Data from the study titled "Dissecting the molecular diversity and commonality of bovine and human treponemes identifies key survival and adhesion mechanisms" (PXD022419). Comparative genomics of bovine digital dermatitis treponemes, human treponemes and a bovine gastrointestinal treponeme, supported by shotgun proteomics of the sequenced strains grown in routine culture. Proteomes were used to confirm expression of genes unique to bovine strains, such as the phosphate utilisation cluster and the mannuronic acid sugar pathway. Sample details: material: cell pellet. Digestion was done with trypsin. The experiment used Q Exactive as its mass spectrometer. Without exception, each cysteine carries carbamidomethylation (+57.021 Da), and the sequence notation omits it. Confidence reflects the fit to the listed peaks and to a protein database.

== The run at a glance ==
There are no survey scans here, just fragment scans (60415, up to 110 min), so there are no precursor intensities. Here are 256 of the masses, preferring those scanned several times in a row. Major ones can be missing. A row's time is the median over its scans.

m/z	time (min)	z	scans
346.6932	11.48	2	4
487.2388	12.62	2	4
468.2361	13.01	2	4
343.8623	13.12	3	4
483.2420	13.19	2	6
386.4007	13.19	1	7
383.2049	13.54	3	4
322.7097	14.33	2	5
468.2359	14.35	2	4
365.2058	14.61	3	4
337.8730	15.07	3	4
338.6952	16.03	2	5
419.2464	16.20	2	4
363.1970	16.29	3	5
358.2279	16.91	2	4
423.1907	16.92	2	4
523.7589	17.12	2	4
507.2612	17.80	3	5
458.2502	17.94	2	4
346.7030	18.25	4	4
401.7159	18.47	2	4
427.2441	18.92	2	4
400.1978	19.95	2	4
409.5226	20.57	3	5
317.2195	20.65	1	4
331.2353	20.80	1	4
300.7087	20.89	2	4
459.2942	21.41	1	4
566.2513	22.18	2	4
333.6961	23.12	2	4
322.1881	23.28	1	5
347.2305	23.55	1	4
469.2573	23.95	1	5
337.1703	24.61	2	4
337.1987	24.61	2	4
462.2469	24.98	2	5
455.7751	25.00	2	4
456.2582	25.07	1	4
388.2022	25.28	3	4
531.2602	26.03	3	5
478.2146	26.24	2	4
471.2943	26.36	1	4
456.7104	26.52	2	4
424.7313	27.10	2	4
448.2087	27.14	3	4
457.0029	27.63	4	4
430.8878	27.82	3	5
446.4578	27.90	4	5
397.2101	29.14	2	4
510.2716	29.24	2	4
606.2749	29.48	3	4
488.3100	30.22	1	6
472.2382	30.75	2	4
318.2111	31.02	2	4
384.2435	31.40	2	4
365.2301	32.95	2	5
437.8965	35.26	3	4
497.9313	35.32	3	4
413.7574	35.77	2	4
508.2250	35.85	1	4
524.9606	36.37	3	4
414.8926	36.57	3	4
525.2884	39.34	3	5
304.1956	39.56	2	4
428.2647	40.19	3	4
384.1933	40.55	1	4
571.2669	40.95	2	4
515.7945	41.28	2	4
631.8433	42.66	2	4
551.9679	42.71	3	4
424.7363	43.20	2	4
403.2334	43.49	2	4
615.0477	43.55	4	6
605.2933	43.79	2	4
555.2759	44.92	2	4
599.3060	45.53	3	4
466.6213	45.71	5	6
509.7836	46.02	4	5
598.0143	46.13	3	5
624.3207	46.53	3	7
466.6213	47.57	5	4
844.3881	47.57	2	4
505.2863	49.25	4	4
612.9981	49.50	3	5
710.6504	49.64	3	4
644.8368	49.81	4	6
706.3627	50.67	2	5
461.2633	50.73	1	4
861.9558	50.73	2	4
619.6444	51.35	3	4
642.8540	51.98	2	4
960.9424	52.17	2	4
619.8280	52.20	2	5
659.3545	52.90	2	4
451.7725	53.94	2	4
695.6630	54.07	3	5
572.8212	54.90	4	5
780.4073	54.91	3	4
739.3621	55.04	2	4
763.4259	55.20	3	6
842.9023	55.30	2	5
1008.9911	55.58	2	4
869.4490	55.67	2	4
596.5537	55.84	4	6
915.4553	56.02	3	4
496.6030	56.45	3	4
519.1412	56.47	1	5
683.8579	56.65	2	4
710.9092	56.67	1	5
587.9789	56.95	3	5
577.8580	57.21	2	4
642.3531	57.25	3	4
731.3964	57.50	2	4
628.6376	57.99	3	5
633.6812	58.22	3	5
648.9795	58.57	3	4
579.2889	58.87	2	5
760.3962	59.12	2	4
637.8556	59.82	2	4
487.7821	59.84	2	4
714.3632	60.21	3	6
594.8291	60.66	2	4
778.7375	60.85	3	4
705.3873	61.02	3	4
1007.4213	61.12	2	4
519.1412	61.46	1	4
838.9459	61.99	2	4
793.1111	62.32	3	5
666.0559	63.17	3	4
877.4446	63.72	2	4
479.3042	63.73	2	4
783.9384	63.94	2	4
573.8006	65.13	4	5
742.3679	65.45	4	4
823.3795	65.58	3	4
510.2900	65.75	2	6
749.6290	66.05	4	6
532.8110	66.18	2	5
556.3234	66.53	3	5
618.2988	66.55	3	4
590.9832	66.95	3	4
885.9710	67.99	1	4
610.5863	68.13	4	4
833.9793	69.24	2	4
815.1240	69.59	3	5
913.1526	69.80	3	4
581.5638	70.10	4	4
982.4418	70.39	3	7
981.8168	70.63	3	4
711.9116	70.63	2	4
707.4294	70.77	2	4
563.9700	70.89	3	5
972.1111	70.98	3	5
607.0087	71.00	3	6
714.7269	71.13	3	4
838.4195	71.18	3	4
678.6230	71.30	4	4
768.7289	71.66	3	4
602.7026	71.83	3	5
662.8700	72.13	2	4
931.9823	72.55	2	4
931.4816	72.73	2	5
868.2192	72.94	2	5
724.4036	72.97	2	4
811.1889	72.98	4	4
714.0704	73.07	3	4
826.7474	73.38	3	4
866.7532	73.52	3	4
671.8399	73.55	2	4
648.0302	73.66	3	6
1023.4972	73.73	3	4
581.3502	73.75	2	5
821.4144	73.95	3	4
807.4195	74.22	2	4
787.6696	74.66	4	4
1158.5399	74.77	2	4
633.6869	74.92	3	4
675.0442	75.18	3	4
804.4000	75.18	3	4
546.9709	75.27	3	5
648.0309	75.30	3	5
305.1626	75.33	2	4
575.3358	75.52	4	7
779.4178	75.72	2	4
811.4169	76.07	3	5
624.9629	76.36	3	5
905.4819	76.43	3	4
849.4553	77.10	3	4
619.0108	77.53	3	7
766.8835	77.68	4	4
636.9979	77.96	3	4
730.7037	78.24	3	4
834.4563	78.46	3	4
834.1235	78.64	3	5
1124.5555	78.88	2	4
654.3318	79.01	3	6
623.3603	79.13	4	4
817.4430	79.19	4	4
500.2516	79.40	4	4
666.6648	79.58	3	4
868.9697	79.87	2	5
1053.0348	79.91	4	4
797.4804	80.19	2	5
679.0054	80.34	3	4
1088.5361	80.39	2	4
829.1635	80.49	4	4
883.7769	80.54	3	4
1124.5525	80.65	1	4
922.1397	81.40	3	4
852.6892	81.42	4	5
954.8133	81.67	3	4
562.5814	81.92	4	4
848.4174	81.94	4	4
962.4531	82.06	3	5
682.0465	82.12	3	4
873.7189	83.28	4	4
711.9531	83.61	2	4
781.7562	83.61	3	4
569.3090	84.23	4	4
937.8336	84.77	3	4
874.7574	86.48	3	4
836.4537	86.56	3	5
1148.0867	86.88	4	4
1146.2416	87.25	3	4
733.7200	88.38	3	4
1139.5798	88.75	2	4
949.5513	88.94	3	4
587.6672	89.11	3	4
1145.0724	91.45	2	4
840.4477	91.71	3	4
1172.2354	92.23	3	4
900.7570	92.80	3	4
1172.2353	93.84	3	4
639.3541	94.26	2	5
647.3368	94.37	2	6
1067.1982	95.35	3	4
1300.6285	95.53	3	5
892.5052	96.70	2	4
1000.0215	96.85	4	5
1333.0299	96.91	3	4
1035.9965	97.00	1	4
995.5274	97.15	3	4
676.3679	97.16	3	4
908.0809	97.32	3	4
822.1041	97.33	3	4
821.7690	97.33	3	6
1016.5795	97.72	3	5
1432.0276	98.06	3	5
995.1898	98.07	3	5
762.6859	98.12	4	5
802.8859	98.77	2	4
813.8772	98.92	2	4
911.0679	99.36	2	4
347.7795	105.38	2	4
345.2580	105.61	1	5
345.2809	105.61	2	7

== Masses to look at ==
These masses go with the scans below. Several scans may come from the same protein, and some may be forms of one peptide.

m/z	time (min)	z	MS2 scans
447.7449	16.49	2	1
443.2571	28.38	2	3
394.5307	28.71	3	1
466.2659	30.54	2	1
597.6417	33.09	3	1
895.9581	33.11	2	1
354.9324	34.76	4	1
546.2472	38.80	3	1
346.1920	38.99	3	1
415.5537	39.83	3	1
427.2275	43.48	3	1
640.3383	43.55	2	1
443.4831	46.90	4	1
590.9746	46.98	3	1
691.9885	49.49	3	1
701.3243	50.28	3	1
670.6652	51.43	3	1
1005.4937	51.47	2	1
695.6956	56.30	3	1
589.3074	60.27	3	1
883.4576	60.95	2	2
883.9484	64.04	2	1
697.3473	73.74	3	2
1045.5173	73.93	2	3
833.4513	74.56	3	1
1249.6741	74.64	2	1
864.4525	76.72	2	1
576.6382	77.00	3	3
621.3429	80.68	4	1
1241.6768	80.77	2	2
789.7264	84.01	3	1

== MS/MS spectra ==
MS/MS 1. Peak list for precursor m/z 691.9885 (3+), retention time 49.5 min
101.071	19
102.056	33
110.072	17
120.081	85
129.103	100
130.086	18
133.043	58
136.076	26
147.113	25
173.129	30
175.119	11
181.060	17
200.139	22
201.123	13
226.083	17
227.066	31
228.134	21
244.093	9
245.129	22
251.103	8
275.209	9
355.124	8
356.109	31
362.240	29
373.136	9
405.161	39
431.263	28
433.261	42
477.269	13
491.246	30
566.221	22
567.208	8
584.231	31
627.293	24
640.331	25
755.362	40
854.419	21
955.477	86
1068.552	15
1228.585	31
Match: QDEAGTPFCITVDYDSKK (secure)
Source protein: Glycine--tRNA ligase (glyQS, A0A0B7GZ58, Treponema phagedenis)
Interpreted peaks: 147.11 [y1] | 275.21 [y2] | 362.24 [y3] | 477.27 [y4] | 640.33 [y5] | 755.36 [y6] | 854.42 [y7] | 955.48 [y8] | 1068.55 [y9] | 1228.59 [y10] | 244.09 [b2] | 373.14 [b3] | 129.10 [y1-H2O] | 130.09 [y1-NH3] | 226.08 [b2-H2O] | 227.07 [b2-NH3] | 355.12 [b3-H2O] | 356.11 [b3-NH3] | 584.23 [b6-H2O] | 101.07 [a1] | 173.13 [internal TV-CO] | 201.12 [internal TV] | 245.13 [internal PF] | 405.16 [internal PFC] | 102.06 [imm. E] | 120.08 [imm. F] | 133.04 [imm. C(cam)] | 136.08 [imm. Y]

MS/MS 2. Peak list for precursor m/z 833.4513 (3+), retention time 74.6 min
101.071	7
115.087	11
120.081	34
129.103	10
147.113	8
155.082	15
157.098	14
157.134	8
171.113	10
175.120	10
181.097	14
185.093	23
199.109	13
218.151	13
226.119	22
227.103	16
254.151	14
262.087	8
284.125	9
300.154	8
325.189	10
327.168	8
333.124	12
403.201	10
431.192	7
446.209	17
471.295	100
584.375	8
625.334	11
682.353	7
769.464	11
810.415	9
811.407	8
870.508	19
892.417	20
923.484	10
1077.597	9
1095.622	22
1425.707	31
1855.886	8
Match: INM[Oxidation]ALFEGLVAIDPQTGGAIPGVAK (probable)
Source protein: Peptide ABC transporter substrate-binding protein (FUT82_11305, A0AAE6IUE4, Treponema phagedenis)
Interpreted peaks: 147.11 [y1] | 218.15 [y2] | 471.30 [y5] | 584.38 [y6] | 769.46 [y9] | 870.51 [y10] | 1095.62 [y12] | 446.21 [b4] | 129.10 [y1-H2O] | 155.08 [internal PG] | 157.10 [internal GV] | 171.11 [internal GL] | 226.12 [internal PQ] | 254.15 [internal PGV] | 262.09 [internal NM[Oxidation]] | 300.15 [internal EGL] | 325.19 [internal PGVA] | 327.17 [internal PQT] | 333.12 [internal NM[Oxidation]A] | 101.07 [imm. Q] | 120.08 [imm. F]
Another precursor seems to contribute: SPLPTFPEGFPEEFLQEYSKR (3+), giving 175.12 [y1] | 185.09 [b2] | 682.35 [y5] | 810.42 [y6] | 1425.71 [y11] | 1855.89 [y15]

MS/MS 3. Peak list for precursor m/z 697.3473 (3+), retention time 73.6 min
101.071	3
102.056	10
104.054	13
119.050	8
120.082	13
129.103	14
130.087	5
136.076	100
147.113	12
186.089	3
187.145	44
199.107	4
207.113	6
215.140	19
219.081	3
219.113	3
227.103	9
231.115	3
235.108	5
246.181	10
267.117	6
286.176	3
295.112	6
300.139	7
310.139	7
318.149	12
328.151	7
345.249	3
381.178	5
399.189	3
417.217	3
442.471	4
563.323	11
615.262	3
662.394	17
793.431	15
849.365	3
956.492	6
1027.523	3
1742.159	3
Match: TLAPETASEYAYMVSMVVK (secure)
Source protein: Peptide ABC transporter substrate-binding protein (FUT82_11305, A0AAE6IUE4, Treponema phagedenis)
Interpreted peaks: 147.11 [y1] | 246.18 [y2] | 345.25 [y3] | 563.32 [y5] | 662.39 [y6] | 793.43 [y7] | 956.49 [y8] | 1027.52 [y9] | 215.14 [b2] | 286.18 [b3] | 129.10 [y1-H2O] | 130.09 [y1-NH3] | 187.15 [a2] | 199.11 [internal PE-CO] | 207.11 [internal YA-CO] | 219.08 [internal SM] | 227.10 [internal PE] | 231.12 [internal MV] | 235.11 [internal YA] | 267.12 [internal YM-CO] | 295.11 [internal YM] | 300.14 [internal MVS-H2O] | 310.14 [internal PET-H2O] | 318.15 [internal MVS] | 328.15 [internal PET] | 399.19 [internal APET] | 417.22 [internal VSMV] | 615.26 [internal PETASE] | 102.06 [imm. E] | 104.05 [imm. M] | 136.08 [imm. Y]

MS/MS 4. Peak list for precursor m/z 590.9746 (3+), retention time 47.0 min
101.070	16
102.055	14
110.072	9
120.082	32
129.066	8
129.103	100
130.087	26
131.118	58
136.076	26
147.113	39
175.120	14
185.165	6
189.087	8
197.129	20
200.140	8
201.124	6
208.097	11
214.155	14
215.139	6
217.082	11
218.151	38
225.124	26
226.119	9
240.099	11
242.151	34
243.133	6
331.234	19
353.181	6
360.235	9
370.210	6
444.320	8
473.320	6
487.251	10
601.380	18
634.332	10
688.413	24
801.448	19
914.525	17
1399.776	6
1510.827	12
Match: SEFKTDFDLSGAIGKR (probable)
Source protein: Glycine--tRNA ligase (glyQS, A0A0B7GZ58, Treponema phagedenis)
Interpreted peaks: 175.12 [y1] | 360.24 [y3] | 473.32 [y4] | 601.38 [y6] | 688.41 [y7] | 217.08 [b2] | 189.09 [a2] | 102.06 [imm. E] | 120.08 [imm. F]
Another precursor seems to contribute: LQQLEDKLNNELLAK (3+), giving 147.11 [y1] | 218.15 [y2] | 242.15 [b2] | 331.23 [y3] | 370.21 [b3] | 444.32 [y4] | 801.45 [y7] | 1399.78 [y12]

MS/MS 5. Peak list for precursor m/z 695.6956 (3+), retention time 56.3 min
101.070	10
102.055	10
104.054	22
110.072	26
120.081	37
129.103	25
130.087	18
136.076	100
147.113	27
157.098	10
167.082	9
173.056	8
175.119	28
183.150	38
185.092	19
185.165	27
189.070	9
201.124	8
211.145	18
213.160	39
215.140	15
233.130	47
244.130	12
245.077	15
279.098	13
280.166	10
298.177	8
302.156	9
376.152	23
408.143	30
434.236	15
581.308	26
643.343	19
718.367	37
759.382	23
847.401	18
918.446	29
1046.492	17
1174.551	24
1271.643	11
Match: IVFLPIEDNNTAYEKYR (uncertain)
Source protein: Peptide ABC transporter substrate-binding protein (FUT82_11305, A0AAE6IUE4, Treponema phagedenis), if the peptide is right
Interpreted peaks: 175.12 [y1] | 213.16 [b2] | 185.17 [a2] | 102.06 [imm. E] | 120.08 [imm. F] | 136.08 [imm. Y]
Another precursor seems to contribute: IPYDEYMQQAEHFTASR (3+), giving 211.15 [b2] | 434.24 [y4] | 581.31 [y5] | 718.37 [y6] | 847.40 [y7] | 918.45 [y8]

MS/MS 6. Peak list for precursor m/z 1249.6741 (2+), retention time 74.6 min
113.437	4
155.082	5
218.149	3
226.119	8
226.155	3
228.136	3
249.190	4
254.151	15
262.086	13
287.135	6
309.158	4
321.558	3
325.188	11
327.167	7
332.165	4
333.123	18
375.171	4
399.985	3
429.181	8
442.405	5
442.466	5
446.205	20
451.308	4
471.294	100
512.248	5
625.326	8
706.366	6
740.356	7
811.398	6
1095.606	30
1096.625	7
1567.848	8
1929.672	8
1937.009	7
The same neutral mass as scan 2, at another charge and at about the same time. Recurring here: that scan's b4, y2, y5 and y12.
Match: INM[Oxidation]ALFEGLVAIDPQTGGAIPGVAK (probable)
Source protein: Peptide ABC transporter substrate-binding protein (FUT82_11305, A0AAE6IUE4, Treponema phagedenis)
Interpreted peaks: 218.15 [y2] | 471.29 [y5] | 1095.61 [y12] | 228.14 [b2] | 375.17 [b3] | 446.21 [b4] | 706.37 [b6] | 429.18 [b4-NH3] | 155.08 [internal PG] | 226.12 [internal PQ] | 254.15 [internal PGV] | 262.09 [internal NM[Oxidation]] | 287.14 [internal QTG] | 309.16 [internal PQT-H2O] | 325.19 [internal PGVA] | 327.17 [internal PQT] | 332.17 [internal M[Oxidation]AL] | 333.12 [internal NM[Oxidation]A] | 512.25 [internal PQTGGA]

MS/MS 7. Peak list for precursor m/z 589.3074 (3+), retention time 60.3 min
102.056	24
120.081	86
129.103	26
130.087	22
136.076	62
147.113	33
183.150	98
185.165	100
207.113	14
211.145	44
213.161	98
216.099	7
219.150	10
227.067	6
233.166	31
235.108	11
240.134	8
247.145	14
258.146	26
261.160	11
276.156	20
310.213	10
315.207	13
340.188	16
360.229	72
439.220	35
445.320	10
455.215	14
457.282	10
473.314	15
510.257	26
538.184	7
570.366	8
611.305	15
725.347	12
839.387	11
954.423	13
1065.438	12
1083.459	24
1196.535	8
Match: IVFLPIEDNNTAYEK (secure)
Source protein: Peptide ABC transporter substrate-binding protein (FUT82_11305, A0AAE6IUE4, Treponema phagedenis)
Interpreted peaks: 147.11 [y1] | 276.16 [y2] | 439.22 [y3] | 510.26 [y4] | 611.31 [y5] | 725.35 [y6] | 839.39 [y7] | 954.42 [y8] | 1083.46 [y9] | 1196.54 [y10] | 213.16 [b2] | 360.23 [b3] | 473.31 [b4] | 570.37 [b5] | 129.10 [y1-H2O] | 130.09 [y1-NH3] | 258.15 [y2-H2O] | 185.17 [a2] | 445.32 [a4] | 183.15 [internal LP-CO] | 207.11 [internal AY-CO] | 211.15 [internal LP] | 216.10 [internal NT] | 219.15 [internal VF-CO] | 233.17 [internal FL-CO] | 235.11 [internal AY] | 247.15 [internal VF] | 261.16 [internal FL] | 340.19 [internal PIE] | 455.22 [internal PIED] | 457.28 [internal VFLP] | 102.06 [imm. E] | 120.08 [imm. F] | 136.08 [imm. Y]

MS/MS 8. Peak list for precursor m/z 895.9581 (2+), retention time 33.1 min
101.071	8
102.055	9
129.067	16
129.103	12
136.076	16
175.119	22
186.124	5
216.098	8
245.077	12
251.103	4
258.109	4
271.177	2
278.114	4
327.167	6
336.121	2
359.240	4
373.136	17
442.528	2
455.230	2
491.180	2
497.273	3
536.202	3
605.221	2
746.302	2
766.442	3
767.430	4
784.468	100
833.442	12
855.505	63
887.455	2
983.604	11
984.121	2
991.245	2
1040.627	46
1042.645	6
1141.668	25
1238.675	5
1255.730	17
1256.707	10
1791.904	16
Match: GAEDYNTGKAPASAVAIR (secure)
Source protein: Peptide ABC transporter substrate-binding protein (FUT82_11305, A0AAE6IUE4, Treponema phagedenis)
Interpreted peaks: 175.12 [y1] | 359.24 [y3] | 784.47 [y8] | 855.51 [y9] | 983.60 [y10] | 1040.63 [y11] | 1141.67 [y12] | 1255.73 [y13] | 129.07 [b2] | 258.11 [b3] | 373.14 [b4] | 536.20 [b5] | 271.18 [y2-NH3] | 1238.68 [y13-NH3] | 101.07 [a2] | 887.46 [precursor-NH3²⁺] | 186.12 [internal GK] | 216.10 [internal NT] | 245.08 [internal ED] | 278.11 [internal YN] | 327.17 [internal APAS] | 497.27 [internal PASAVA] | 102.06 [imm. E] | 136.08 [imm. Y]

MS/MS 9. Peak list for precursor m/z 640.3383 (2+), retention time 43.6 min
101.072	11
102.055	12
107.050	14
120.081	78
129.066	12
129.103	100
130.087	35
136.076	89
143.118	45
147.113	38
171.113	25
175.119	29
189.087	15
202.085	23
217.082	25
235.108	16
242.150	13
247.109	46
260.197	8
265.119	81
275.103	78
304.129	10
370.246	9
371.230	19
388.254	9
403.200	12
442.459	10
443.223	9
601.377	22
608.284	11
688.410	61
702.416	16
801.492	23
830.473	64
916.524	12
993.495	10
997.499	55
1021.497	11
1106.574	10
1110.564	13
Against scan 4, the neutral mass is about 491.24 Da lighter. Recurring here: that scan's y1, y6 and y7.
Match: TDFDLSGAIGKR (secure)
Source protein: Glycine--tRNA ligase (glyQS, A0A0B7GZ58, Treponema phagedenis)
Interpreted peaks: 175.12 [y1] | 601.38 [y6] | 688.41 [y7] | 801.49 [y8] | 916.52 [y9] | 217.08 [b2] | 189.09 [a2] | 242.15 [internal GAI] | 370.25 [internal AIGK] | 120.08 [imm. F]

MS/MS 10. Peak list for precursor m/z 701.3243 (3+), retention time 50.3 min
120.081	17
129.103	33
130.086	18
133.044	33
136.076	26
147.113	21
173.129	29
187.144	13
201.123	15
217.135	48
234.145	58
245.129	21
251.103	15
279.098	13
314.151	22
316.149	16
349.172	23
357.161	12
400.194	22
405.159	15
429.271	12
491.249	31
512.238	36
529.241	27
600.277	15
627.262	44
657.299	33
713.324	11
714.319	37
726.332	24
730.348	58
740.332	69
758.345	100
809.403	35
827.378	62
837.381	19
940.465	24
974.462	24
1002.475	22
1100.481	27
Match: RQDEAGTPFCITVDYDSK (secure)
Source protein: Glycine--tRNA ligase (glyQS, A0A0B7GZ58, Treponema phagedenis)
Interpreted peaks: 147.11 [y1] | 234.15 [y2] | 349.17 [y3] | 512.24 [y4] | 627.26 [y5] | 726.33 [y6] | 827.38 [y7] | 940.47 [y8] | 1100.48 [y9] | 400.19 [b3] | 529.24 [b4] | 600.28 [b5] | 657.30 [b6] | 758.35 [b7] | 1002.48 [b9] | 129.10 [y1-H2O] | 130.09 [y1-NH3] | 740.33 [b7-H2O] | 837.38 [b8-H2O] | 730.35 [a7] | 173.13 [internal TV-CO] | 201.12 [internal TV] | 217.14 [internal PF-CO] | 245.13 [internal PF] | 251.10 [internal DY-CO] | 279.10 [internal DY] | 316.15 [internal TVD] | 405.16 [internal PFC] | 120.08 [imm. F] | 133.04 [imm. C(cam)] | 136.08 [imm. Y]

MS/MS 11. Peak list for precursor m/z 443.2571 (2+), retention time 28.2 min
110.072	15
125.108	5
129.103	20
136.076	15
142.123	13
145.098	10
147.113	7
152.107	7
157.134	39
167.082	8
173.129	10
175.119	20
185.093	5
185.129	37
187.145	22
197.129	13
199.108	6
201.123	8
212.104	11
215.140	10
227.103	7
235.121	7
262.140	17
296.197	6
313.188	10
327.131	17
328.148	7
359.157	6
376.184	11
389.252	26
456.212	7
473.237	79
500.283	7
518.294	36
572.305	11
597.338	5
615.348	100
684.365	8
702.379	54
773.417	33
Match: LTVVPNDK (secure)
Source protein: Peptide ABC transporter substrate-binding protein (FUT82_11305, A0AAE6IUE4, Treponema phagedenis)
Interpreted peaks: 147.11 [y1] | 262.14 [y2] | 376.18 [y3] | 473.24 [y4] | 572.31 [y5] | 215.14 [b2] | 129.10 [y1-H2O] | 359.16 [y3-NH3] | 456.21 [y4-NH3] | 197.13 [b2-H2O] | 296.20 [b3-H2O] | 187.15 [a2] | 327.13 [internal PND]
Another precursor seems to contribute: LASPETIR (2+), giving 175.12 [y1] | 185.13 [b2] | 389.25 [y3] | 518.29 [y4] | 615.35 [y5] | 702.38 [y6] | 773.42 [y7]

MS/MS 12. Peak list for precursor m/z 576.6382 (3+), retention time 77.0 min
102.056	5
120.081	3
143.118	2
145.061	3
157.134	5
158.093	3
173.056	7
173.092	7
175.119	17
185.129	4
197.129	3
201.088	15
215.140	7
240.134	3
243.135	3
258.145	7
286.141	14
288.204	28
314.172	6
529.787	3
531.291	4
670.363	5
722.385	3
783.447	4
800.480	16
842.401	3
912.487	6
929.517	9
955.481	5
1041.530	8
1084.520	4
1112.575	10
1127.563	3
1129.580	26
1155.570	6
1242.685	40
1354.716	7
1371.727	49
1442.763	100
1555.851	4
Match: DGLAELAEEIRNELR (secure)
Source protein: Glycine--tRNA ligase (glyQS, A0A0B7GZ58, Treponema phagedenis)
Interpreted peaks: 175.12 [y1] | 288.20 [y2] | 531.29 [y4] | 800.48 [y6] | 929.52 [y7] | 529.79 [y8²⁺] | 1242.69 [y10] | 1371.73 [y11] | 1442.76 [y12] | 1555.85 [y13] | 173.06 [b2] | 286.14 [b3] | 158.09 [y1-NH3] | 670.36 [y5-NH3] | 783.45 [y6-NH3] | 912.49 [y7-NH3] | 1112.58 [y9-NH3] | 145.06 [a2] | 258.15 [a3] | 157.13 [internal LA-CO] | 173.09 [internal AE-CO] | 185.13 [internal LA] | 201.09 [internal AE] | 215.14 [internal EL-CO] | 243.14 [internal EL] | 314.17 [internal LAE] | 102.06 [imm. E]

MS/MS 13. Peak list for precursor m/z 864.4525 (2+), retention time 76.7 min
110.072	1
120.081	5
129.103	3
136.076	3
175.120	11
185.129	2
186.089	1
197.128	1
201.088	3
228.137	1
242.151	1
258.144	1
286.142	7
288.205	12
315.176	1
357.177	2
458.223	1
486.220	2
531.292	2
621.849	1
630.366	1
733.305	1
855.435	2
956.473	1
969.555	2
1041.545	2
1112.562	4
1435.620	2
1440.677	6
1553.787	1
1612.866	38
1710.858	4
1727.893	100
Same neutral mass as scan 12, in a different charge state and at about the same time. Shared peaks include scan 12's b3, y1, y2 and y4.
Match: DGLAELAEEIRNELR (secure)
Source protein: Glycine--tRNA ligase (glyQS, A0A0B7GZ58, Treponema phagedenis)
Interpreted peaks: 175.12 [y1] | 288.21 [y2] | 531.29 [y4] | 621.85 [y10²⁺] | 1612.87 [y14] | 286.14 [b3] | 357.18 [b4] | 486.22 [b5] | 1553.79 [b14] | 1041.55 [y8-NH3] | 1112.56 [y9-NH3] | 258.14 [a3] | 458.22 [a5] | 855.44 [precursor-H2O²⁺] | 1727.89 [precursor] | 185.13 [internal LA] | 201.09 [internal AE] | 242.15 [internal GLA]

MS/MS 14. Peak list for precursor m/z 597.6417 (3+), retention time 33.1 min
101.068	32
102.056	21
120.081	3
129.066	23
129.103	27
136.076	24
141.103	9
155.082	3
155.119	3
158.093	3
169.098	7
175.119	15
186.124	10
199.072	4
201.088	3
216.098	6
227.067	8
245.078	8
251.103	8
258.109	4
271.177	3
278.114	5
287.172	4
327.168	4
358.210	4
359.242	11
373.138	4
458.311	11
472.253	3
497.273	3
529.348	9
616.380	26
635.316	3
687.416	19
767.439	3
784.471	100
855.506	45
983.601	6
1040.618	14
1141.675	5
Same neutral mass as scan 8, in a different charge state and at about the same time. Shared peaks include that scan's b4, y1, y3, y8, y9, y10, y11 and y12.
Match: GAEDYNTGKAPASAVAIR (secure)
Source protein: Peptide ABC transporter substrate-binding protein (FUT82_11305, A0AAE6IUE4, Treponema phagedenis)
Interpreted peaks: 175.12 [y1] | 359.24 [y3] | 458.31 [y4] | 529.35 [y5] | 616.38 [y6] | 687.42 [y7] | 784.47 [y8] | 855.51 [y9] | 983.60 [y10] | 1040.62 [y11] | 1141.68 [y12] | 129.07 [b2] | 258.11 [b3] | 373.14 [b4] | 158.09 [y1-NH3] | 271.18 [y2-NH3] | 767.44 [y8-NH3] | 141.10 [internal AP-CO] | 169.10 [internal AP] | 186.12 [internal GK] | 201.09 [internal AE] | 216.10 [internal NT] | 227.07 [internal ED-H2O] | 245.08 [internal ED] | 278.11 [internal YN] | 287.17 [internal TGK] | 327.17 [internal APAS] | 358.21 [internal TGKA] | 497.27 [internal PASAVA] | 102.06 [imm. E] | 136.08 [imm. Y]

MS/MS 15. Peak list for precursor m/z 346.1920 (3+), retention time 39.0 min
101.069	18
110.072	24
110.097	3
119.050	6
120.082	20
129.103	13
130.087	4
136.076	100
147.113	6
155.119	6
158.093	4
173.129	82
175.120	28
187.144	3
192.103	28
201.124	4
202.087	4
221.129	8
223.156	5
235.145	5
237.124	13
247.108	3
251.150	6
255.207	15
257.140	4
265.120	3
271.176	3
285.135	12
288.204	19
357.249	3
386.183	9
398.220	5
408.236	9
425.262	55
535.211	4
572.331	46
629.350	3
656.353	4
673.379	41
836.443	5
Match: TVYTFHLR (secure)
Source protein: Peptide ABC transporter substrate-binding protein (FUT82_11305, A0AAE6IUE4, Treponema phagedenis)
Interpreted peaks: 175.12 [y1] | 288.20 [y2] | 425.26 [y3] | 572.33 [y4] | 673.38 [y5] | 836.44 [y6] | 201.12 [b2] | 158.09 [y1-NH3] | 271.18 [y2-NH3] | 408.24 [y3-NH3] | 656.35 [y5-NH3] | 173.13 [a2] | 223.16 [internal HL-CO] | 237.12 [internal YT-CO] | 247.11 [internal YT-H2O] | 251.15 [internal HL] | 257.14 [internal FH-CO] | 265.12 [internal YT] | 285.14 [internal FH] | 386.18 [internal TFH] | 398.22 [internal FHL] | 110.07 [imm. H] | 120.08 [imm. F] | 136.08 [imm. Y]

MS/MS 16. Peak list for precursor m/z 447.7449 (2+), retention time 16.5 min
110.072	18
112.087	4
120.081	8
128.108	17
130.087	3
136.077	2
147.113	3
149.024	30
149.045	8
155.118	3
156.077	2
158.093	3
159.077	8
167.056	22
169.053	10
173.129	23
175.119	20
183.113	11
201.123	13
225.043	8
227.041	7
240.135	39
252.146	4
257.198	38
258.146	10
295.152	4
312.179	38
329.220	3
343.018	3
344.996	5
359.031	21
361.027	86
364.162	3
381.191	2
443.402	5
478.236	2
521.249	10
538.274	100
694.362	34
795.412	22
Match: VTGVPEHR (secure)
Source protein: Peptide ABC transporter substrate-binding protein (FUT82_11305, A0AAE6IUE4, Treponema phagedenis)
Interpreted peaks: 175.12 [y1] | 312.18 [y2] | 538.27 [y4] | 694.36 [y6] | 795.41 [y7] | 201.12 [b2] | 258.15 [b3] | 158.09 [y1-NH3] | 295.15 [y2-NH3] | 521.25 [y4-NH3] | 183.11 [b2-H2O] | 240.14 [b3-H2O] | 173.13 [a2] | 159.08 [internal TG] | 364.16 [internal PEH] | 110.07 [imm. H] | 112.09 [imm. R-NH3]

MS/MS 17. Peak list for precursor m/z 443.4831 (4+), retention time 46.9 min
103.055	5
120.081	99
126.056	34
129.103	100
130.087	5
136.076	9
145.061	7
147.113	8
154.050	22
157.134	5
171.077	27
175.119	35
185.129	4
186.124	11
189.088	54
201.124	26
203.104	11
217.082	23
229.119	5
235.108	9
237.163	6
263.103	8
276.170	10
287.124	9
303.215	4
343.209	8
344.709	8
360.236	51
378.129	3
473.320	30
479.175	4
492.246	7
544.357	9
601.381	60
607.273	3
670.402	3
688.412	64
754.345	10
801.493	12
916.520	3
Same neutral mass as scan 4, in a different charge state and at about the same time. The peaks in common include scan 4's b2, y1, y3, y4, y6 and y7.
Match: SEFKTDFDLSGAIGKR (secure)
Source protein: Glycine--tRNA ligase (glyQS, A0A0B7GZ58, Treponema phagedenis)
Interpreted peaks: 175.12 [y1] | 303.22 [y2] | 360.24 [y3] | 473.32 [y4] | 237.16 [y4²⁺] | 544.36 [y5] | 601.38 [y6] | 688.41 [y7] | 344.71 [y7²⁺] | 801.49 [y8] | 916.52 [y9] | 217.08 [b2] | 492.25 [b4] | 343.21 [y3-NH3] | 670.40 [y7-H2O] | 189.09 [a2] | 145.06 [internal SG] | 157.13 [internal AI-CO] | 185.13 [internal AI] | 186.12 [internal GK] | 201.12 [internal LS] | 229.12 [internal DL] | 235.11 [internal DF-CO] | 263.10 [internal DF] | 276.17 [internal FK] | 378.13 [internal DFD] | 479.18 [internal TDFD] | 120.08 [imm. F]

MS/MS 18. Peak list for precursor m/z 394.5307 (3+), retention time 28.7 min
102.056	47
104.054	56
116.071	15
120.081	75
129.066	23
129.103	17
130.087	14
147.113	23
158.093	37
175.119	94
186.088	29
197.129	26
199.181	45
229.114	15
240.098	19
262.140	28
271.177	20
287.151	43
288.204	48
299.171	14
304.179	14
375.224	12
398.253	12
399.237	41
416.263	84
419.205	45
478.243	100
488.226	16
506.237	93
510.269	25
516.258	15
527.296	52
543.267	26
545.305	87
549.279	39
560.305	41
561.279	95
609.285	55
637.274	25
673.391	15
Match: FRDSMEQIR (secure)
Source protein: Glycine--tRNA ligase (glyQS, A0A0B7GZ58, Treponema phagedenis)
Interpreted peaks: 175.12 [y1] | 288.20 [y2] | 416.26 [y3] | 545.31 [y4] | 304.18 [b2] | 419.21 [b3] | 506.24 [b4] | 637.27 [b5] | 158.09 [y1-NH3] | 271.18 [y2-NH3] | 398.25 [y3-H2O] | 399.24 [y3-NH3] | 527.30 [y4-H2O] | 287.15 [b2-NH3] | 488.23 [b4-H2O] | 478.24 [a4] | 609.29 [a5] | 102.06 [imm. E] | 104.05 [imm. M] | 120.08 [imm. F]

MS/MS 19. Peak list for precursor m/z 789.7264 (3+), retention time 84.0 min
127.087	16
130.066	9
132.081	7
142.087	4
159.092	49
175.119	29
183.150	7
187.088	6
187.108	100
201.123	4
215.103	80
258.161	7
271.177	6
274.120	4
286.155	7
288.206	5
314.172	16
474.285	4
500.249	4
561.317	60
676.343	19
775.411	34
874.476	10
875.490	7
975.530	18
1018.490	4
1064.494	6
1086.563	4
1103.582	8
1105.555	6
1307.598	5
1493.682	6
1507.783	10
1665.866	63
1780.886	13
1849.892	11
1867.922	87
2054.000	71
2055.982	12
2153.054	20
Match: not identified

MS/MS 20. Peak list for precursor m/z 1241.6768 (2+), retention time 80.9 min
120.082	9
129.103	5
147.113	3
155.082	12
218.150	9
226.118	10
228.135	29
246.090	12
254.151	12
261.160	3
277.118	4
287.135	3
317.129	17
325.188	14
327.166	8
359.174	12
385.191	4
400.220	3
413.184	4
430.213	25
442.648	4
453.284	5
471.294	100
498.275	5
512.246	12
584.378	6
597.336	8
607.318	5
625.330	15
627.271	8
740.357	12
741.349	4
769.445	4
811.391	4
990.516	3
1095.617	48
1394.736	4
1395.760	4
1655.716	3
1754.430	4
Against scan 2, this peptide measures about 15.99 Da lighter. Shared peaks include scan 2's y1, y2, y5, y6 and y12. Moved by the same mass: scan 2's b4 to 430.21.
Match: INMALFEGLVAIDPQTGGAIPGVAK (probable)
Source protein: Peptide ABC transporter substrate-binding protein (FUT82_11305, A0AAE6IUE4, Treponema phagedenis)
Interpreted peaks: 147.11 [y1] | 218.15 [y2] | 471.29 [y5] | 584.38 [y6] | 1095.62 [y12] | 228.14 [b2] | 359.17 [b3] | 430.21 [b4] | 129.10 [y1-H2O] | 413.18 [b4-NH3] | 155.08 [internal PG] | 226.12 [internal PQ] | 246.09 [internal NM] | 254.15 [internal PGV] | 261.16 [internal LF] | 277.12 [internal FE] | 287.14 [internal QTG] | 317.13 [internal NMA] | 325.19 [internal PGVA] | 327.17 [internal PQT] | 512.25 [internal PQTGGA] | 120.08 [imm. F]

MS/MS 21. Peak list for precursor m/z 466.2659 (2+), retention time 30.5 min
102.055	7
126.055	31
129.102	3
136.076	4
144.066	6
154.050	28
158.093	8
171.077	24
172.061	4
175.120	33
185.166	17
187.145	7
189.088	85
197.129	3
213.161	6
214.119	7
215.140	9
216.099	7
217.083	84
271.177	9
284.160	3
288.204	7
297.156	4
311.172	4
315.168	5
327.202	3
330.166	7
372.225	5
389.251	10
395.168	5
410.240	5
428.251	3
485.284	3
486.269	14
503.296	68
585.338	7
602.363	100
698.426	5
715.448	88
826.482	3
Match: SEIVNTIR (secure)
Source protein: Glycine--tRNA ligase (glyQS, A0A0B7GZ58, Treponema phagedenis)
Interpreted peaks: 175.12 [y1] | 288.20 [y2] | 389.25 [y3] | 503.30 [y4] | 602.36 [y5] | 715.45 [y6] | 217.08 [b2] | 330.17 [b3] | 158.09 [y1-NH3] | 271.18 [y2-NH3] | 372.23 [y3-NH3] | 485.28 [y4-H2O] | 486.27 [y4-NH3] | 585.34 [y5-NH3] | 698.43 [y6-NH3] | 826.48 [y7-H2O] | 189.09 [a2] | 185.17 [internal IV-CO] | 187.15 [internal TI-CO] | 197.13 [internal TI-H2O] | 213.16 [internal IV] | 214.12 [internal VN] | 215.14 [internal TI] | 216.10 [internal NT] | 297.16 [internal VNT-H2O] | 315.17 [internal VNT] | 327.20 [internal IVN] | 428.25 [internal IVNT] | 102.06 [imm. E]

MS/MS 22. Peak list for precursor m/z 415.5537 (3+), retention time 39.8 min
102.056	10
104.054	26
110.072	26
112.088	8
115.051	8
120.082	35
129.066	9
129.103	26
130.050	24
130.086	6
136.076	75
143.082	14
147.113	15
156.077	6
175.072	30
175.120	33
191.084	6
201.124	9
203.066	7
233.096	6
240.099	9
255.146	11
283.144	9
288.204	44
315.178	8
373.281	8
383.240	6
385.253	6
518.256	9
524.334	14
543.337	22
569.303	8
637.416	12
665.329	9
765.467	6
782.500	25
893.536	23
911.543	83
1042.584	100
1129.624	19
Match: DSMEQIRIPR (secure)
Source protein: Glycine--tRNA ligase (glyQS, A0A0B7GZ58, Treponema phagedenis)
Interpreted peaks: 175.12 [y1] | 385.25 [y3] | 782.50 [y6] | 911.54 [y7] | 1042.58 [y8] | 1129.62 [y9] | 203.07 [b2] | 255.15 [y2-NH3] | 524.33 [y4-NH3] | 637.42 [y5-NH3] | 765.47 [y6-NH3] | 383.24 [y6-NH3²⁺] | 893.54 [y7-H2O] | 175.07 [a2] | 102.06 [imm. E] | 104.05 [imm. M] | 112.09 [imm. R-NH3]

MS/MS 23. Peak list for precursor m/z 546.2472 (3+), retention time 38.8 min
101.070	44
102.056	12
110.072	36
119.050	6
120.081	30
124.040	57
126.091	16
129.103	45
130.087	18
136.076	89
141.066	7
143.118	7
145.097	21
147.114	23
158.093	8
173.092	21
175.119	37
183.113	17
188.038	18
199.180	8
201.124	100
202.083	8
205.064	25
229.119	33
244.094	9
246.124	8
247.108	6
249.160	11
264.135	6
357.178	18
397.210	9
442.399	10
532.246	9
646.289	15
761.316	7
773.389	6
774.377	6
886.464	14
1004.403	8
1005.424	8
Match: DLQYIDQDNNNER (secure)
Source protein: Glycine--tRNA ligase (glyQS, A0A0B7GZ58, Treponema phagedenis)
Interpreted peaks: 175.12 [y1] | 532.25 [y4] | 646.29 [y5] | 761.32 [y6] | 1004.40 [y8] | 229.12 [b2] | 357.18 [b3] | 158.09 [y1-NH3] | 201.12 [a2] | 101.07 [imm. Q] | 102.06 [imm. E] | 136.08 [imm. Y]

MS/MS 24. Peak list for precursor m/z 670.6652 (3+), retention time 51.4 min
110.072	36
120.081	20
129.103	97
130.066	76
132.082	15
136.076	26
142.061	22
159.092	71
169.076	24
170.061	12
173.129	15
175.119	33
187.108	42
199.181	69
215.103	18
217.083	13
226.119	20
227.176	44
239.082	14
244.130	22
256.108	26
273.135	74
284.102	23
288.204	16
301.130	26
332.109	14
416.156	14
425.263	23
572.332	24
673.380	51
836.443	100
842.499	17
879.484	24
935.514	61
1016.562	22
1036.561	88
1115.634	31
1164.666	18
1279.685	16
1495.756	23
Against scan 15, this peptide measures about 973.42 Da heavier. Shared peaks include scan 15's y1, y2, y3, y4, y5 and y6.
Match: NWDVSEDKTVYTFHLR (secure)
Source protein: Peptide ABC transporter substrate-binding protein (FUT82_11305, A0AAE6IUE4, Treponema phagedenis)
Interpreted peaks: 175.12 [y1] | 288.20 [y2] | 425.26 [y3] | 572.33 [y4] | 673.38 [y5] | 836.44 [y6] | 935.51 [y7] | 1036.56 [y8] | 1164.67 [y9] | 1279.69 [y10] | 1495.76 [y12] | 301.13 [b2] | 416.16 [b3] | 284.10 [b2-NH3] | 273.14 [a2] | 187.11 [internal VS] | 215.10 [internal DV] | 217.08 [internal SE] | 244.13 [internal DK] | 332.11 [internal SED] | 110.07 [imm. H] | 120.08 [imm. F] | 136.08 [imm. Y] | 159.09 [imm. W]

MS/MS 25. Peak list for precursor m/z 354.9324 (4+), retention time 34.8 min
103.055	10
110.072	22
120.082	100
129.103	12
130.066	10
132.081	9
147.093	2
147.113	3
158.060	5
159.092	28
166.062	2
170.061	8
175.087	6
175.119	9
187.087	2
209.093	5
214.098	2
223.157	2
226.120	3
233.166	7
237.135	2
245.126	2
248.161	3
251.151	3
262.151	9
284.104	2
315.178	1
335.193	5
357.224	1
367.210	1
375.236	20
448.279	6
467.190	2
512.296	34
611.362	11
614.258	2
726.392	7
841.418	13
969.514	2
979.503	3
Match: FWNKDDVHLSR (secure)
Source protein: Peptide ABC transporter substrate-binding protein (FUT82_11305, A0AAE6IUE4, Treponema phagedenis)
Interpreted peaks: 175.12 [y1] | 262.15 [y2] | 375.24 [y3] | 512.30 [y4] | 611.36 [y5] | 726.39 [y6] | 841.42 [y7] | 969.51 [y8] | 245.13 [y2-NH3] | 357.22 [y3-H2O] | 223.16 [internal HL-CO] | 237.14 [internal VH] | 251.15 [internal HL] | 467.19 [internal DDVH] | 110.07 [imm. H] | 120.08 [imm. F] | 159.09 [imm. W]

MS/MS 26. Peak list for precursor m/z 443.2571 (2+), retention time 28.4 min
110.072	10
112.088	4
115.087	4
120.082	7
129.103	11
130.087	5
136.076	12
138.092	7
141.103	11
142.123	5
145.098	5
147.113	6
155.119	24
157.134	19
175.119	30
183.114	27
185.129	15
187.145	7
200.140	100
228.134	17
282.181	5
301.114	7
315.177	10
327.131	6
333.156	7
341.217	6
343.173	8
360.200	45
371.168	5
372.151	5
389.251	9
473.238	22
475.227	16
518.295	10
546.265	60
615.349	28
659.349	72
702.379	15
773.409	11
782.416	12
Match: LTVVPNDK (probable)
Source protein: Peptide ABC transporter substrate-binding protein (FUT82_11305, A0AAE6IUE4, Treponema phagedenis)
Interpreted peaks: 147.11 [y1] | 473.24 [y4] | 129.10 [y1-H2O] | 130.09 [y1-NH3] | 187.15 [a2]
Another precursor seems to contribute: NLLADNAR (2+), giving 175.12 [y1] | 228.13 [b2] | 341.22 [b3] | 360.20 [y3] | 475.23 [y4] | 546.27 [y5] | 659.35 [y6]

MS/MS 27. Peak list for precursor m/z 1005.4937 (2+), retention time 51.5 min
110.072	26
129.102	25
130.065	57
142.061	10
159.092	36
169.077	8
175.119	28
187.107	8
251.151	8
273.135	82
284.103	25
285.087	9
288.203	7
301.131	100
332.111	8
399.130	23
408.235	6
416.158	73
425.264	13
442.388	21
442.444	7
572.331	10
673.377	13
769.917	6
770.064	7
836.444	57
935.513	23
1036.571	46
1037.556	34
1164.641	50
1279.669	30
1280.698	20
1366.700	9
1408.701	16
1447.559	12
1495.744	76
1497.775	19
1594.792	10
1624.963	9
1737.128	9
The same neutral mass as scan 24, in a different charge state and at about the same time. The peaks in common include that scan's y4, y5, y6, y7, y8, y9, y10 and y12.
Match: NWDVSEDKTVYTFHLR (secure)
Source protein: Peptide ABC transporter substrate-binding protein (FUT82_11305, A0AAE6IUE4, Treponema phagedenis)
Interpreted peaks: 175.12 [y1] | 288.20 [y2] | 425.26 [y3] | 572.33 [y4] | 673.38 [y5] | 836.44 [y6] | 935.51 [y7] | 1036.57 [y8] | 1164.64 [y9] | 1279.67 [y10] | 1408.70 [y11] | 1495.74 [y12] | 1594.79 [y13] | 301.13 [b2] | 416.16 [b3] | 408.24 [y3-NH3] | 284.10 [b2-NH3] | 399.13 [b3-NH3] | 273.14 [a2] | 187.11 [internal VS] | 251.15 [internal HL] | 332.11 [internal SED] | 110.07 [imm. H] | 159.09 [imm. W]

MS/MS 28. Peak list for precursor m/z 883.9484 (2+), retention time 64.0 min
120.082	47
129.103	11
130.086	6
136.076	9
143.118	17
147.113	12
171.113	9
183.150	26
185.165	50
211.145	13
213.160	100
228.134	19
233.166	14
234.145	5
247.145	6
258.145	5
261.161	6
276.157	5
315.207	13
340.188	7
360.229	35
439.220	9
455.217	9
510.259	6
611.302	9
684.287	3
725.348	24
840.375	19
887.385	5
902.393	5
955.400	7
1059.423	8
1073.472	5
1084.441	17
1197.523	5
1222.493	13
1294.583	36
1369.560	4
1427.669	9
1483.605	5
Against scan 7, this peptide measures about 0.98 Da heavier. Shared peaks include scan 7's b2, b3, y1, y2, y3, y4, y5 and y6. Shifted by that mass: that scan's y7 to 840.38, y8 to 955.40, y9 to 1084.44, y10 to 1197.52.
Match: IVFLPIEDN[Deamidated]NTAYEK (probable)
Source protein: Peptide ABC transporter substrate-binding protein (FUT82_11305, A0AAE6IUE4, Treponema phagedenis)
Interpreted peaks: 147.11 [y1] | 276.16 [y2] | 439.22 [y3] | 510.26 [y4] | 611.30 [y5] | 725.35 [y6] | 840.38 [y7] | 955.40 [y8] | 1084.44 [y9] | 1197.52 [y10] | 1294.58 [y11] | 213.16 [b2] | 360.23 [b3] | 129.10 [y1-H2O] | 130.09 [y1-NH3] | 258.15 [y2-H2O] | 185.17 [a2] | 183.15 [internal LP-CO] | 211.15 [internal LP] | 233.17 [internal FL-CO] | 247.15 [internal VF] | 261.16 [internal FL] | 340.19 [internal PIE] | 455.22 [internal PIED] | 684.29 [internal PIEDN[Deamidated]N] | 120.08 [imm. F] | 136.08 [imm. Y]

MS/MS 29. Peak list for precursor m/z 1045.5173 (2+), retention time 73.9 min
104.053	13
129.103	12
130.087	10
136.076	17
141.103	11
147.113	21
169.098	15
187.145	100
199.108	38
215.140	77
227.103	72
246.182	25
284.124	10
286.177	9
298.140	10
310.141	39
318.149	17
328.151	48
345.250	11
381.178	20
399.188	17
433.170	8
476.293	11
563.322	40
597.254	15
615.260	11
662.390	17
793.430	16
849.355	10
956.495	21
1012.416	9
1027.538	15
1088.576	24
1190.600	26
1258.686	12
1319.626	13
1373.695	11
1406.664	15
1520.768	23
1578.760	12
The same neutral mass as scan 3, in a different charge state and at about the same time. Recurring here: scan 3's y1, y2, y3, y5, y6, y7, y8 and y9.
Match: TLAPETASEYAYMVSMVVK (secure)
Source protein: Peptide ABC transporter substrate-binding protein (FUT82_11305, A0AAE6IUE4, Treponema phagedenis)
Interpreted peaks: 147.11 [y1] | 246.18 [y2] | 345.25 [y3] | 476.29 [y4] | 563.32 [y5] | 662.39 [y6] | 793.43 [y7] | 956.50 [y8] | 1027.54 [y9] | 1190.60 [y10] | 1319.63 [y11] | 1406.66 [y12] | 1578.76 [y14] | 215.14 [b2] | 286.18 [b3] | 129.10 [y1-H2O] | 130.09 [y1-NH3] | 187.15 [a2] | 141.10 [internal AP-CO] | 169.10 [internal AP] | 199.11 [internal PE-CO] | 227.10 [internal PE] | 298.14 [internal APE] | 310.14 [internal PET-H2O] | 318.15 [internal MVS] | 328.15 [internal PET] | 399.19 [internal APET] | 615.26 [internal PETASE] | 104.05 [imm. M] | 136.08 [imm. Y]

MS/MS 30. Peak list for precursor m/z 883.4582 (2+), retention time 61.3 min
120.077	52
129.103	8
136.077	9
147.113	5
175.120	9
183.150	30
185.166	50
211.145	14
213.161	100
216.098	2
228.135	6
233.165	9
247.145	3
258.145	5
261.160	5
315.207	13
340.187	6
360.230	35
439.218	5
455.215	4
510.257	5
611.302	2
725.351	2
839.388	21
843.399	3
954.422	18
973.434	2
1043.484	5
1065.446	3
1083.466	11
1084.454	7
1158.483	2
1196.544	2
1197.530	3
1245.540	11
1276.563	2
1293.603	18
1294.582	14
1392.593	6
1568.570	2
Same neutral mass as scan 7, at another charge. Recurring here: scan 7's y3, y4, y5, y6, y7, y8, y9 and y10.
Match: IVFLPIEDNNTAYEK (secure)
Source protein: Peptide ABC transporter substrate-binding protein (FUT82_11305, A0AAE6IUE4, Treponema phagedenis)
Interpreted peaks: 147.11 [y1] | 439.22 [y3] | 510.26 [y4] | 611.30 [y5] | 725.35 [y6] | 839.39 [y7] | 954.42 [y8] | 1083.47 [y9] | 1196.54 [y10] | 1293.60 [y11] | 213.16 [b2] | 360.23 [b3] | 129.10 [y1-H2O] | 258.15 [y2-H2O] | 1065.45 [y9-H2O] | 1276.56 [y11-NH3] | 185.17 [a2] | 183.15 [internal LP-CO] | 211.15 [internal LP] | 216.10 [internal NT] | 233.17 [internal FL-CO] | 247.15 [internal VF] | 261.16 [internal FL] | 340.19 [internal PIE] | 455.22 [internal PIED] | 136.08 [imm. Y]
Another precursor seems to contribute: AGVFFSDAEYAEAYAR (2+), giving 175.12 [y1] | 228.14 [b3] | 843.40 [y7] | 1043.48 [y9] | 1245.54 [y11]

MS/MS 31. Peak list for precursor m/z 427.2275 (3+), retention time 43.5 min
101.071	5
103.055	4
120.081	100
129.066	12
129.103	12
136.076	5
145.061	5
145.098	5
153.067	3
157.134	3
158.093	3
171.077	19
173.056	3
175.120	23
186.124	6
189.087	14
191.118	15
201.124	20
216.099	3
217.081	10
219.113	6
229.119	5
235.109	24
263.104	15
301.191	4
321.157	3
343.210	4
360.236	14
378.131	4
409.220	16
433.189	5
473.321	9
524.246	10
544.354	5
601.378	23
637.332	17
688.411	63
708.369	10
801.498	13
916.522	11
Same neutral mass as scan 9, in a different charge state and at about the same time. Recurring here: that scan's b2, y1, y6, y7, y8 and y9.
Match: TDFDLSGAIGKR (secure)
Source protein: Glycine--tRNA ligase (glyQS, A0A0B7GZ58, Treponema phagedenis)
Interpreted peaks: 175.12 [y1] | 360.24 [y3] | 473.32 [y4] | 544.35 [y5] | 601.38 [y6] | 301.19 [y6²⁺] | 688.41 [y7] | 801.50 [y8] | 916.52 [y9] | 217.08 [b2] | 158.09 [y1-NH3] | 343.21 [y3-NH3] | 189.09 [a2] | 101.07 [internal GA-CO] | 129.07 [internal GA] | 145.06 [internal SG] | 186.12 [internal GK] | 201.12 [internal LS] | 216.10 [internal SGA] | 229.12 [internal DL] | 235.11 [internal DF-CO] | 263.10 [internal DF] | 378.13 [internal DFD] | 120.08 [imm. F]
Another precursor seems to contribute: FALDAYR (2+), giving 219.11 [b2] | 409.22 [y3] | 524.25 [y4] | 637.33 [y5] | 708.37 [y6]

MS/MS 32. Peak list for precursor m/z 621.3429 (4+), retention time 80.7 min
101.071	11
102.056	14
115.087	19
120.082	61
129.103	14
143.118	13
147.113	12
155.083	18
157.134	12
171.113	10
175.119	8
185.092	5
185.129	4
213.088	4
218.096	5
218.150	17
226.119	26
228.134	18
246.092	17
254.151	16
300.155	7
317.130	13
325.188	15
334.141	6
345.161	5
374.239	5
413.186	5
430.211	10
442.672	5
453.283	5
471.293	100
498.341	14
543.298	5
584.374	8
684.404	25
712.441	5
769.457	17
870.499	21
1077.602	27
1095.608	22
Same neutral mass as scan 20, in a different charge state and at about the same time. Shared peaks include scan 20's b2, b4, y1, y2, y5, y6 and y12.
Match: INMALFEGLVAIDPQTGGAIPGVAK (secure)
Source protein: Peptide ABC transporter substrate-binding protein (FUT82_11305, A0AAE6IUE4, Treponema phagedenis)
Interpreted peaks: 147.11 [y1] | 218.15 [y2] | 374.24 [y4] | 471.29 [y5] | 584.37 [y6] | 712.44 [y8] | 769.46 [y9] | 870.50 [y10] | 1095.61 [y12] | 228.13 [b2] | 430.21 [b4] | 543.30 [b5] | 129.10 [y1-H2O] | 1077.60 [y12-H2O] | 413.19 [b4-NH3] | 143.12 [internal GL-CO] | 155.08 [internal PG] | 157.13 [internal AL-CO] | 171.11 [internal GL] | 185.09 [internal DP-CO] | 185.13 [internal AL] | 213.09 [internal DP] | 218.10 [internal NM-CO] | 226.12 [internal PQ] | 246.09 [internal NM] | 254.15 [internal PGV] | 300.16 [internal EGL] | 317.13 [internal NMA] | 325.19 [internal PGVA] | 334.14 [internal FEG] | 101.07 [imm. Q] | 102.06 [imm. E] | 120.08 [imm. F]

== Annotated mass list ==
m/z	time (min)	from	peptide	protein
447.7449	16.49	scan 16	VTGVPEHR	Peptide ABC transporter substrate-binding protein (A0AAE6IUE4)
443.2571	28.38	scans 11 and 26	LTVVPNDK	Peptide ABC transporter substrate-binding protein (A0AAE6IUE4)
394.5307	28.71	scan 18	FRDSMEQIR	glyQS
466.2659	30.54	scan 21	SEIVNTIR	glyQS
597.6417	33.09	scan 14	GAEDYNTGKAPASAVAIR	Peptide ABC transporter substrate-binding protein (A0AAE6IUE4)
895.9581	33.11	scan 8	GAEDYNTGKAPASAVAIR	Peptide ABC transporter substrate-binding protein (A0AAE6IUE4)
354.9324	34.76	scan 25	FWNKDDVHLSR	Peptide ABC transporter substrate-binding protein (A0AAE6IUE4)
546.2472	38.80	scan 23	DLQYIDQDNNNER	glyQS
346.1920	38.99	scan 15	TVYTFHLR	Peptide ABC transporter substrate-binding protein (A0AAE6IUE4)
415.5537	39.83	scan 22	DSMEQIRIPR	glyQS
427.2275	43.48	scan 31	TDFDLSGAIGKR	glyQS
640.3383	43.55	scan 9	TDFDLSGAIGKR	glyQS
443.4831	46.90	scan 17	SEFKTDFDLSGAIGKR	glyQS
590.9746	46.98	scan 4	SEFKTDFDLSGAIGKR	glyQS
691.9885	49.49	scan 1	QDEAGTPFCITVDYDSKK	glyQS
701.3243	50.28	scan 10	RQDEAGTPFCITVDYDSK	glyQS
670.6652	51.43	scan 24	NWDVSEDKTVYTFHLR	Peptide ABC transporter substrate-binding protein (A0AAE6IUE4)
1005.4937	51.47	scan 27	NWDVSEDKTVYTFHLR	Peptide ABC transporter substrate-binding protein (A0AAE6IUE4)
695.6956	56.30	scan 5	IVFLPIEDNNTAYEKYR (uncertain)	Peptide ABC transporter substrate-binding protein (A0AAE6IUE4), if the peptide is right
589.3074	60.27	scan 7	IVFLPIEDNNTAYEK	Peptide ABC transporter substrate-binding protein (A0AAE6IUE4)
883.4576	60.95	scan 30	IVFLPIEDNNTAYEK	Peptide ABC transporter substrate-binding protein (A0AAE6IUE4)
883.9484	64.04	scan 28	IVFLPIEDN[Deamidated]NTAYEK	Peptide ABC transporter substrate-binding protein (A0AAE6IUE4)
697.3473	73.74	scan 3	TLAPETASEYAYMVSMVVK	Peptide ABC transporter substrate-binding protein (A0AAE6IUE4)
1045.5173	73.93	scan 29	TLAPETASEYAYMVSMVVK	Peptide ABC transporter substrate-binding protein (A0AAE6IUE4)
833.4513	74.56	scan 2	INM[Oxidation]ALFEGLVAIDPQTGGAIPGVAK	Peptide ABC transporter substrate-binding protein (A0AAE6IUE4)
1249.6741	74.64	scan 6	INM[Oxidation]ALFEGLVAIDPQTGGAIPGVAK	Peptide ABC transporter substrate-binding protein (A0AAE6IUE4)
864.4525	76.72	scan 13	DGLAELAEEIRNELR	glyQS
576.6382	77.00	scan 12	DGLAELAEEIRNELR	glyQS
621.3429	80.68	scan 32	INMALFEGLVAIDPQTGGAIPGVAK	Peptide ABC transporter substrate-binding protein (A0AAE6IUE4)
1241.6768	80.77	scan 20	INMALFEGLVAIDPQTGGAIPGVAK	Peptide ABC transporter substrate-binding protein (A0AAE6IUE4)
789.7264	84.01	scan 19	unknown	-

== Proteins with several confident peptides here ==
- Scans 1, 4, 9, 10, 12, 13, 17, 18, 21, 22, 23 and 31: 9 peptides of Glycine--tRNA ligase (glyQS, A0A0B7GZ58, Treponema phagedenis). These scans cover residues 291-303, 365-395, 398-416 and 424-443 of its 452 residues.
- Scans 2, 3, 6, 7, 8, 11, 14, 15, 16, 20, 24, 25, 26, 27, 28, 29, 30 and 32: 9 peptides of Peptide ABC transporter substrate-binding protein (FUT82_11305, A0AAE6IUE4, Treponema phagedenis). These scans cover residues 53-101, 123-159 and 224-257 of its 529 residues. Scan 5 may belong here too.